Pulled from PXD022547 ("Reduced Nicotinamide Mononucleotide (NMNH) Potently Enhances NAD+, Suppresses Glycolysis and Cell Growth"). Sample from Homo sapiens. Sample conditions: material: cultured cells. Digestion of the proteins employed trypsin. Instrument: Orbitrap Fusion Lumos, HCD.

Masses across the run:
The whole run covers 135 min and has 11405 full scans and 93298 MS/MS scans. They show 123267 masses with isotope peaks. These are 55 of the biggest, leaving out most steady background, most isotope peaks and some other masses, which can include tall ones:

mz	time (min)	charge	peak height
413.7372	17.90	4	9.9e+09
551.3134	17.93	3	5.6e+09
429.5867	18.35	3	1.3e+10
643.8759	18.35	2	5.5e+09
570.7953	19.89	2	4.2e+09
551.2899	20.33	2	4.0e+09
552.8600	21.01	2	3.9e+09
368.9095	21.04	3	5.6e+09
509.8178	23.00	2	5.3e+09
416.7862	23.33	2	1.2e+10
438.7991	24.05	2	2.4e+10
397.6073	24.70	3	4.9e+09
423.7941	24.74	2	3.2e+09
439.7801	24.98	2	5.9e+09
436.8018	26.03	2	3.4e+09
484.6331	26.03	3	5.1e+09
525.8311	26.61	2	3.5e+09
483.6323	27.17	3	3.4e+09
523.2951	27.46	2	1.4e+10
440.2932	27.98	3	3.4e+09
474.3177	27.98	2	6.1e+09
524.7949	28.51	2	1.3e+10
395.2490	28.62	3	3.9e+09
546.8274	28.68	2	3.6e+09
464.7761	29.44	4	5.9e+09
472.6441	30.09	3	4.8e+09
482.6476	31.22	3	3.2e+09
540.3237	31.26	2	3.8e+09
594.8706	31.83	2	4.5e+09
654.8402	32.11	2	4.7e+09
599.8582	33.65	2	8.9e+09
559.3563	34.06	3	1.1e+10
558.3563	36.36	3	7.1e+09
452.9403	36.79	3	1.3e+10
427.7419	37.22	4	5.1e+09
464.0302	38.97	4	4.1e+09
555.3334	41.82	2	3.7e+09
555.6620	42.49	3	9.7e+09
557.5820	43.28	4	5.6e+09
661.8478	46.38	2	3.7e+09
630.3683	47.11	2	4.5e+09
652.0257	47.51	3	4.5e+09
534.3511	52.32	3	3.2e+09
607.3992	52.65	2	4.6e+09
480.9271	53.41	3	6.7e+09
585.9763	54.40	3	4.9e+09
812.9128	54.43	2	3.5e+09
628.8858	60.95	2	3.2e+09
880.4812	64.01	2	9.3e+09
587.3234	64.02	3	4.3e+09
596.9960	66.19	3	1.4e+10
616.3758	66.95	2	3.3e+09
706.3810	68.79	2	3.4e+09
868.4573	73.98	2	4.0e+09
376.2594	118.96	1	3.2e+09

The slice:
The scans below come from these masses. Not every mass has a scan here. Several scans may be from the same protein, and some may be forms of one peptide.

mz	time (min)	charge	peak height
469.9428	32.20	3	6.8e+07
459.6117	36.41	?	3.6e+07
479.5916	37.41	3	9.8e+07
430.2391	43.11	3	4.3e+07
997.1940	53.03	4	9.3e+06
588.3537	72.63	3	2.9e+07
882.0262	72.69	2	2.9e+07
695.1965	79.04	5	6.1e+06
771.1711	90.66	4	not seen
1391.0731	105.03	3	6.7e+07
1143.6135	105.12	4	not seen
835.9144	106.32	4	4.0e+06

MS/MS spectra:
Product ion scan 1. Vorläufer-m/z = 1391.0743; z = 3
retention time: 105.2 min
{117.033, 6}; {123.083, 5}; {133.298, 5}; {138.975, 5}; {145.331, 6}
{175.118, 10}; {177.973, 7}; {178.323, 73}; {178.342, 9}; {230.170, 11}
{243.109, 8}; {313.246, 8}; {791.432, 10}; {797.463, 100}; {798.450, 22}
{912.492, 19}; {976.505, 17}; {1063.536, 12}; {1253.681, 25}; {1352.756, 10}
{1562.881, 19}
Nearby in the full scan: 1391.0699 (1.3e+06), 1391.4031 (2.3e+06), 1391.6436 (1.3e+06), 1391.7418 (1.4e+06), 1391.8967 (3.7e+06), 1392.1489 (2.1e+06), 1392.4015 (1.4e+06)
Plausible peptides: unknown

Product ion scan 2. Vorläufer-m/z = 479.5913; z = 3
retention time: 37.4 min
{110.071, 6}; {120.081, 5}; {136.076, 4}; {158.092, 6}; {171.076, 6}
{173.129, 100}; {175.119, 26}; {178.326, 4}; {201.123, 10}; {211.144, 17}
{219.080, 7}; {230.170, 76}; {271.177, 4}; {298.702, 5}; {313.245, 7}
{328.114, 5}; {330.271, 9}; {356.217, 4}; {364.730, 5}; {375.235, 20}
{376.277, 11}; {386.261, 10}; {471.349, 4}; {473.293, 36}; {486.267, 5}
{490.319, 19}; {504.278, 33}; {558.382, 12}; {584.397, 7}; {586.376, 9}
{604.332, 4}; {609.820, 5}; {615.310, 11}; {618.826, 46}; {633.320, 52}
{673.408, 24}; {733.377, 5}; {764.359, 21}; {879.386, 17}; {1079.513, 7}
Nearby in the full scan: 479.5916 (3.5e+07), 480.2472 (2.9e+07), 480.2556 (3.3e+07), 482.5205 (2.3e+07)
Plausible peptides:
* SLK[+229.1629]DMEESIR 99%
From: Glucosidase 2 subunit beta (PRKCSH, P14314)
Identified fragments: {"158.092": "y1-17", "173.129": "a2", "175.119": "y1", "201.123": "b2", "230.170": "tag ion", "271.177": "y2-17", "375.235": "y3", "471.349": "int(LK[+229.1629])", "473.293": "int(K[+229.1629]D)", "486.267": "y4-18", "504.278": "y4", "558.382": "b3", "586.376": "int(LK[+229.1629]D)", "604.332": "int(K[+229.1629]DM)", "609.820": "y8-18(2+)", "615.310": "y5-18", "618.826": "y8(2+)", "633.320": "y5", "673.408": "b4", "733.377": "int(K[+229.1629]DME)", "764.359": "y6", "879.386": "y7"}

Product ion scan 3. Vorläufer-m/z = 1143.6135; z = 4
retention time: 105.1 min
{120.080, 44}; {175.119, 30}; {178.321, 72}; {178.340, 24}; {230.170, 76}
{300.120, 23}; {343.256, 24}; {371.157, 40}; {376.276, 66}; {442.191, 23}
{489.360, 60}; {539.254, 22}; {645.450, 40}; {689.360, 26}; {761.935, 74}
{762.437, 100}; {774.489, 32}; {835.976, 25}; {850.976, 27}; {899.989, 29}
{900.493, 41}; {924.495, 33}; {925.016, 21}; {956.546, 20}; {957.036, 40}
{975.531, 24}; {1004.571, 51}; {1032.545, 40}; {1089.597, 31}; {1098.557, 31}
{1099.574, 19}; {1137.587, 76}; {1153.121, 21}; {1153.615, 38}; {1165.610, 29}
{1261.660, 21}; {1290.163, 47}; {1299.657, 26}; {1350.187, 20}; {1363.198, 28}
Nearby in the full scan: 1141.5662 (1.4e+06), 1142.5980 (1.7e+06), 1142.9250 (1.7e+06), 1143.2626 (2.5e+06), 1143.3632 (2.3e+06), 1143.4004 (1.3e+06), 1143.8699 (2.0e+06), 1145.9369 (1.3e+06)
Plausible peptides:
* [+229.1629]-IAELSEDDQK[+229.1629]IFTDLQSEGFPVIETSTLTEEGVIK[+229.1629] with an M+2 precursor 90%
From: GTP-binding protein 4 (GTPBP4, Q9BZE4)
Identified fragments: {"120.080": "F immonium", "230.170": "tag ion", "343.256": "b1", "376.276": "y1", "489.360": "y2", "645.450": "y4", "774.489": "y5", "850.976": "b11(2+)", "924.495": "b12(2+)", "1004.571": "y7", "1032.545": "b14(2+)", "1089.597": "y18(2+)", "1153.121": "b16(2+)", "1153.615": "b16(2+) iso1", "1363.198": "b20(2+)"}

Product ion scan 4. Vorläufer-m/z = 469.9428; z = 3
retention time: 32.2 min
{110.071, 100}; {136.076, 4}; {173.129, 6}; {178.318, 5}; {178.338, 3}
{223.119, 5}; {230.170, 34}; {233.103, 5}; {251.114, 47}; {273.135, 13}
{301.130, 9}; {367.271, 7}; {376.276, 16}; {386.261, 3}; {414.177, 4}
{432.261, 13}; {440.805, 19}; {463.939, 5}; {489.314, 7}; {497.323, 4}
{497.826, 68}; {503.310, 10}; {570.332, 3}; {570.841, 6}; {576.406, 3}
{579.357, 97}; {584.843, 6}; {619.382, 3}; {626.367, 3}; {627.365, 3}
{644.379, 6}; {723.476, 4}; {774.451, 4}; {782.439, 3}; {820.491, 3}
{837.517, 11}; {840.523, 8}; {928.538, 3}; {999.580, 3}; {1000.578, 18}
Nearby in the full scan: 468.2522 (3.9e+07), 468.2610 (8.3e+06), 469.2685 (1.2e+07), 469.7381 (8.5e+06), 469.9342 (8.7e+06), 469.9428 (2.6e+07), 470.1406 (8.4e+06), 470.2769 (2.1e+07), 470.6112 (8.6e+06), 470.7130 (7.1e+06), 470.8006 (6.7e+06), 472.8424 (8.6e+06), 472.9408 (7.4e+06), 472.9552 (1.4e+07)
Plausible peptides:
* [+42.0106]-AHYNFK[+229.1629]K[+229.1629] 99%
From: GTP-binding protein 4 (GTPBP4, Q9BZE4)
Identified fragments: {"110.071": "H immonium", "136.076": "Y immonium", "223.119": "a2", "230.170": "tag ion", "233.103": "b2-18", "251.114": "b2", "273.135": "int(HY-28)", "301.130": "int(HY)", "367.271": "y2(2+)", "376.276": "y1", "414.177": "b3", "432.261": "y6(3+)", "440.805": "y3(2+)", "463.939": "parent-18(3+)", "489.314": "y4-17(2+)", "497.826": "y4(2+)", "570.841": "y5-17(2+)", "579.357": "y5(2+)", "782.439": "int(YNFK[+229.1629])"}

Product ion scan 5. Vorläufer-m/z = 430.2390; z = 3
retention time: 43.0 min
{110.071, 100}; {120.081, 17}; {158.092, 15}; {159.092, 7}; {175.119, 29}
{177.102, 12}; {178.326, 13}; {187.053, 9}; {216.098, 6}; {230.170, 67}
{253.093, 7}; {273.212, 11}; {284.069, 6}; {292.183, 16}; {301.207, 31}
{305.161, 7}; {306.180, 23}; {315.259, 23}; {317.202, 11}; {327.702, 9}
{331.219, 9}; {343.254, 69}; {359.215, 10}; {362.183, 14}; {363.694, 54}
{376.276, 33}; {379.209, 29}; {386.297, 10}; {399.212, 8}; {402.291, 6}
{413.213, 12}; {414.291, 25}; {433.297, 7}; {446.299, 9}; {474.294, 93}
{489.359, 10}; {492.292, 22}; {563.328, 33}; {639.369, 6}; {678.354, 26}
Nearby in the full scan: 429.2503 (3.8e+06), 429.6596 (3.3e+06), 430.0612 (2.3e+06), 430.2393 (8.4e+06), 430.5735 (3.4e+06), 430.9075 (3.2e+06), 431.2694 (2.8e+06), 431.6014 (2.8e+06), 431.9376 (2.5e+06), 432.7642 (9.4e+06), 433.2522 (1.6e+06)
Plausible peptides:
* [+229.1629]-IMHDAIGFR 99%
From: Bis(monoacylglycero)phosphate synthase CLN5 (CLN5, O75503)
Identified fragments: {"110.071": "H immonium", "120.081": "F immonium", "158.092": "y1-17", "175.119": "y1", "230.170": "tag ion", "253.093": "int(HD)", "305.161": "y2-17", "306.180": "b3(2+)", "315.259": "a1", "343.254": "b1", "362.183": "y3-17", "363.694": "b4(2+)", "379.209": "y3", "399.212": "b5(2+)", "446.299": "a2", "474.294": "b2", "492.292": "y4", "563.328": "y5", "678.354": "y6"}

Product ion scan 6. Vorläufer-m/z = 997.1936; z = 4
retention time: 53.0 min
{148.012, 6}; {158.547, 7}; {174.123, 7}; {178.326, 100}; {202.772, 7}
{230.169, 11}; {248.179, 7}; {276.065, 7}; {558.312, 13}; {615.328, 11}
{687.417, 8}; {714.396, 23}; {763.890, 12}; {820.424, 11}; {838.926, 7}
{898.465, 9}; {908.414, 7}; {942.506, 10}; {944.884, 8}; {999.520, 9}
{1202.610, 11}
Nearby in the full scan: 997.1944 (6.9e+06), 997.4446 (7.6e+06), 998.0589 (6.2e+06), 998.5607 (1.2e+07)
Plausible peptides:
* [+229.1629]-VNDGVC[+57.0215]DC[+57.0215]C[+57.0215]DGTDEYNSGVIC[+57.0215]ENTC[+57.0215]K[+229.1629]EK[+229.1629] 60%
From: Glucosidase 2 subunit beta (PRKCSH, P14314), if the peptide is right
Identified fragments: {"230.169": "tag ion", "558.312": "b3", "615.328": "b4", "714.396": "b5", "763.890": "y8(2+)", "820.424": "y9(2+)", "898.465": "y11(2+)"}

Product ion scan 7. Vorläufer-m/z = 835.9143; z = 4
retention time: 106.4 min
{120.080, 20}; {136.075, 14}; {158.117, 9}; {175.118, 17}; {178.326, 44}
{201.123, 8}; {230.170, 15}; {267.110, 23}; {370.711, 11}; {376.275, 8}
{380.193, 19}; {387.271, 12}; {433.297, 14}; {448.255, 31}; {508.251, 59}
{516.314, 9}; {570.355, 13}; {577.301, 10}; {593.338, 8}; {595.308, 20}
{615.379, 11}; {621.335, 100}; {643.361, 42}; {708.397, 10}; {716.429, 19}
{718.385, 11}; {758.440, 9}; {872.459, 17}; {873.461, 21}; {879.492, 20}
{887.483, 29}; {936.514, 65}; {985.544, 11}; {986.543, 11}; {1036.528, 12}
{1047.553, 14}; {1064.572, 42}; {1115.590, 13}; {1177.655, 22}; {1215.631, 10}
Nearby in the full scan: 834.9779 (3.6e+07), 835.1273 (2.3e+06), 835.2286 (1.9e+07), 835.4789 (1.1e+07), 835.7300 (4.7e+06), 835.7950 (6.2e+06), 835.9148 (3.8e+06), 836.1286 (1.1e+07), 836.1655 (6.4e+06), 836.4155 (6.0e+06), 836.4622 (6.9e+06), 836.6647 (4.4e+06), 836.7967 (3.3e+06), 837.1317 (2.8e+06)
Plausible peptides:
* [+229.1629]-AINDPFIDLNYMVYMFQYDSTHGK[+229.1629] 90%
From: Glyceraldehyde-3-phosphate dehydrogenase (GAPDH, P04406)
Identified fragments: {"120.080": "F immonium", "136.075": "Y immonium", "230.170": "tag ion", "376.275": "y1", "433.297": "y2", "570.355": "y3", "643.361": "b4", "758.440": "y5", "873.461": "y6", "887.483": "b6", "1036.528": "y7", "1115.590": "b8"}

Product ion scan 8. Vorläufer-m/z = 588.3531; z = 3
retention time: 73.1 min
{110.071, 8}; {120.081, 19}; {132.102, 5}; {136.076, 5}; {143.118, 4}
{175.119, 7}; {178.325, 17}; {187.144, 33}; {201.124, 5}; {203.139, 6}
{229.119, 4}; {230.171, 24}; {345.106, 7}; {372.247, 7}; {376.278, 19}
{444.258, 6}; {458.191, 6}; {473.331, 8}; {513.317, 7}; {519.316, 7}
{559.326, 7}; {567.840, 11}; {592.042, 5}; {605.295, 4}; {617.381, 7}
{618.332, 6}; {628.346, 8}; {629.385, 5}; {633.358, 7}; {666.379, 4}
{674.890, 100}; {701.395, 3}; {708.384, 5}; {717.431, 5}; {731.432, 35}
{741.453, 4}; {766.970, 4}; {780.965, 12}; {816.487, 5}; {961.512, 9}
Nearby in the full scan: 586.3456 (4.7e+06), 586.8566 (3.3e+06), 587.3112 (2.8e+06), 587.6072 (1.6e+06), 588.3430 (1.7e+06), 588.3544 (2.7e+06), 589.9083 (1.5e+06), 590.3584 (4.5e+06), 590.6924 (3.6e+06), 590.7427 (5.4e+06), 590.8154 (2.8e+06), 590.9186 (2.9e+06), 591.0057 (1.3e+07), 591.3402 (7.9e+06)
Plausible peptides:
* [+229.1629]-AAFNSGK[+229.1629]VDIVAI 99%
From: Glyceraldehyde-3-phosphate dehydrogenase (GAPDH, P04406)
Identified fragments: {"120.081": "F immonium", "132.102": "y1", "201.124": "int(DI-28)", "203.139": "y2", "229.119": "int(DI)", "230.171": "tag ion", "372.247": "b2", "519.316": "b3", "559.326": "b7-17(2+)", "567.840": "b7(2+)", "617.381": "b8(2+)", "629.385": "y6", "633.358": "b4", "666.379": "b9-17(2+)", "674.890": "b9(2+)", "731.432": "b10(2+)", "780.965": "b11(2+)", "816.487": "b12(2+)"}

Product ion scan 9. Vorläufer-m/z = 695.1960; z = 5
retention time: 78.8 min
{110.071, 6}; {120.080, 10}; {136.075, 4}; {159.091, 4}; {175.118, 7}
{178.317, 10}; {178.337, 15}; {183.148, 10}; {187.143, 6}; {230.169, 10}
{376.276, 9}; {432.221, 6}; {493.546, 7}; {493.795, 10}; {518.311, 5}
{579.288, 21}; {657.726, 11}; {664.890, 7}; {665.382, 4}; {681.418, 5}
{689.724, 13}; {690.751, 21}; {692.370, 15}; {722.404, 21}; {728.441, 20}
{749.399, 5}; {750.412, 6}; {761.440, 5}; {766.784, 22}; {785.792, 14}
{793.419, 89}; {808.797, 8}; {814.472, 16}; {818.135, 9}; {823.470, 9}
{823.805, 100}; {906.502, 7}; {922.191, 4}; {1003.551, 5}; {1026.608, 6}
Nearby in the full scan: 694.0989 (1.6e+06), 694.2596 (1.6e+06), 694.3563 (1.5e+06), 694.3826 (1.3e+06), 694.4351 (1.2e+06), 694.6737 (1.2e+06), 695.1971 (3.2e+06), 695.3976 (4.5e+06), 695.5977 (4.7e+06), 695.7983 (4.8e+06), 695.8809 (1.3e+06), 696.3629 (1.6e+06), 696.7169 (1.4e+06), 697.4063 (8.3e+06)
Plausible peptides:
* [+229.1629]-FHGTVK[+229.1629]AEN[+0.9840]GK[+229.1629]LVINGNPITIFQER with an M+1 precursor 80%
* [+229.1629]-FHGTVK[+229.1629]AENGK[+229.1629]LVIN[+0.9840]GNPITIFQER with an M+1 precursor 5%
From: Glyceraldehyde-3-phosphate dehydrogenase (GAPDH, P04406)
Identified fragments for the first candidate: {"110.071": "H immonium", "120.080": "F immonium", "175.118": "y1", "230.169": "tag ion", "432.221": "y3", "579.288": "y4", "657.726": "b12(3+)", "664.890": "b8(2+)", "690.751": "b13(3+)", "692.370": "y5", "722.404": "b9(2+)", "728.441": "b14(3+)", "793.419": "y6", "823.470": "b17(3+)", "823.805": "b17(3+) iso1", "906.502": "y7", "1003.551": "y8", "1026.608": "b13-18(2+)"}

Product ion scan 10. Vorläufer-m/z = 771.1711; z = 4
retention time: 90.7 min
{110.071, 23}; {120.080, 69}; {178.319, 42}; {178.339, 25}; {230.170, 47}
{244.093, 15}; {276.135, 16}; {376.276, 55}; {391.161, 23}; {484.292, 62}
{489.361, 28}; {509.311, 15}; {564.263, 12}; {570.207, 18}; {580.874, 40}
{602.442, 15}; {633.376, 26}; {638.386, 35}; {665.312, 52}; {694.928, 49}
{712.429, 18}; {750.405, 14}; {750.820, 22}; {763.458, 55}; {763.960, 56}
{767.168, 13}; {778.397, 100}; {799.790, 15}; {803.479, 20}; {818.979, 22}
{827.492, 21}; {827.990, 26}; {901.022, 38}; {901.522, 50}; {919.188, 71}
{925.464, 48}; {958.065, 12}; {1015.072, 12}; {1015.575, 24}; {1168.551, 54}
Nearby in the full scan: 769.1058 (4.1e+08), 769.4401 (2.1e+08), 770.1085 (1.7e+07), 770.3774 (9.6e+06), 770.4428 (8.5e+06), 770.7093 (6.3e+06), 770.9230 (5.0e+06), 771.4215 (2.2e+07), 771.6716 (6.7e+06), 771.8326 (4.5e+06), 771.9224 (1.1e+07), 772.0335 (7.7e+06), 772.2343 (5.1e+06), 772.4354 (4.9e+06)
Plausible peptides:
* [+229.1629]-SSC[+57.0215]TLFQDIFQHLDK[+229.1629]AVEQK[+229.1629] 99%
From: Multiple inositol polyphosphate phosphatase 1 (MINPP1, Q9UNW1)
Identified fragments: {"110.071": "H immonium", "120.080": "F immonium", "230.170": "tag ion", "244.093": "int(QD)", "276.135": "int(FQ)", "376.276": "y1", "391.161": "int(FQD)", "509.311": "y9(3+)", "564.263": "b3", "580.874": "y6(2+)", "633.376": "y3", "638.386": "y7(2+)", "665.312": "b4", "694.928": "y8(2+)", "750.405": "a5", "763.458": "y9(2+)", "763.960": "y9(2+) iso1", "778.397": "b5", "803.479": "y5", "818.979": "y10-17(2+)", "827.492": "y10(2+)", "827.990": "y10(2+) iso1", "901.022": "y11(2+)", "901.522": "y11(2+) iso1", "925.464": "b6", "1015.072": "y13(2+)", "1015.575": "y13(2+) iso1", "1168.551": "b8"}

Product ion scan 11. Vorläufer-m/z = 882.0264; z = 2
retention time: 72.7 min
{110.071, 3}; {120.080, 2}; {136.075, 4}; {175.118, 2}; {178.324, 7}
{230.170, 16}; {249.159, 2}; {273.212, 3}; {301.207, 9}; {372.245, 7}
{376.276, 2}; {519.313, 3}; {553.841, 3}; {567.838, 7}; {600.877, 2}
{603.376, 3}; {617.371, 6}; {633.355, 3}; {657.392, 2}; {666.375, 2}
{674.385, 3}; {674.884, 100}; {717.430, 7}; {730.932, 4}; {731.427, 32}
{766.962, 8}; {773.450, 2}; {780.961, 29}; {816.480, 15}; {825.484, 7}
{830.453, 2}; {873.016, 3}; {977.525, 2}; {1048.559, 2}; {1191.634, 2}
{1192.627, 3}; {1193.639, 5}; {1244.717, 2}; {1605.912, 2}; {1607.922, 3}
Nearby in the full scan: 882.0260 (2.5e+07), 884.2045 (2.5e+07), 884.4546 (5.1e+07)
The same neutral mass as scan 8, at another charge and at about the same time. Recurring here: that scan's b3, b4, b7(2+), b8(2+), b9(2+), b10(2+), b11(2+) and b12(2+).
Plausible peptides:
* [+229.1629]-AAFNSGK[+229.1629]VDIVAI 99%
From: Glyceraldehyde-3-phosphate dehydrogenase (GAPDH, P04406)
Identified fragments: {"120.080": "F immonium", "230.170": "tag ion", "273.212": "a1", "301.207": "b1", "372.245": "b2", "519.313": "b3", "567.838": "b7(2+)", "617.371": "b8(2+)", "633.355": "b4", "666.375": "b9-17(2+)", "674.884": "b9(2+)", "731.427": "b10(2+)", "780.961": "b11(2+)", "816.480": "b12(2+)", "873.016": "parent-18(2+)"}

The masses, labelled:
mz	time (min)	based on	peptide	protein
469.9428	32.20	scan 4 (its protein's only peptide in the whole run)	[+42.0106]-AHYNFK[+229.1629]K[+229.1629]	GTPBP4 (rests on one peptide)
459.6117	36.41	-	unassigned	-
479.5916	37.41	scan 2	SLK[+229.1629]DMEESIR	PRKCSH
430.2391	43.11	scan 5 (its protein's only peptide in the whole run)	[+229.1629]-IMHDAIGFR	CLN5 (rests on one peptide)
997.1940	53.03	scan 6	[+229.1629]-VNDGVC[+57.0215]DC[+57.0215]C[+57.0215]DGTDEYNSGVIC[+57.0215]ENTC[+57.0215]K[+229.1629]EK[+229.1629] (uncertain)	PRKCSH, if the peptide is right
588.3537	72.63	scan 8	[+229.1629]-AAFNSGK[+229.1629]VDIVAI	GAPDH
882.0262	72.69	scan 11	[+229.1629]-AAFNSGK[+229.1629]VDIVAI	GAPDH
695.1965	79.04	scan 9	[+229.1629]-FHGTVK[+229.1629]AEN[+0.9840]GK[+229.1629]LVINGNPITIFQER with an M+1 precursor (uncertain)	GAPDH
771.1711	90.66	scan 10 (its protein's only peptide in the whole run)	[+229.1629]-SSC[+57.0215]TLFQDIFQHLDK[+229.1629]AVEQK[+229.1629]	MINPP1 (rests on one peptide)
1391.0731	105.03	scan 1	unassigned	-
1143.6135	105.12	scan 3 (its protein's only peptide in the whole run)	[+229.1629]-IAELSEDDQK[+229.1629]IFTDLQSEGFPVIETSTLTEEGVIK[+229.1629] with an M+2 precursor	GTPBP4 (rests on one peptide)
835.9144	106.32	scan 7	[+229.1629]-AINDPFIDLNYMVYMFQYDSTHGK[+229.1629]	GAPDH

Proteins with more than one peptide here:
- Scans 3 and 4: 2 peptides of GTP-binding protein 4 (GTPBP4, Q9BZE4). These scans cover residues 2-8 and 296-330 of its 634 residues.
- Scans 7, 8, 9 and 11: 3 peptides of Glyceraldehyde-3-phosphate dehydrogenase (GAPDH, P04406). These scans cover residues 21-80 of its 335 residues.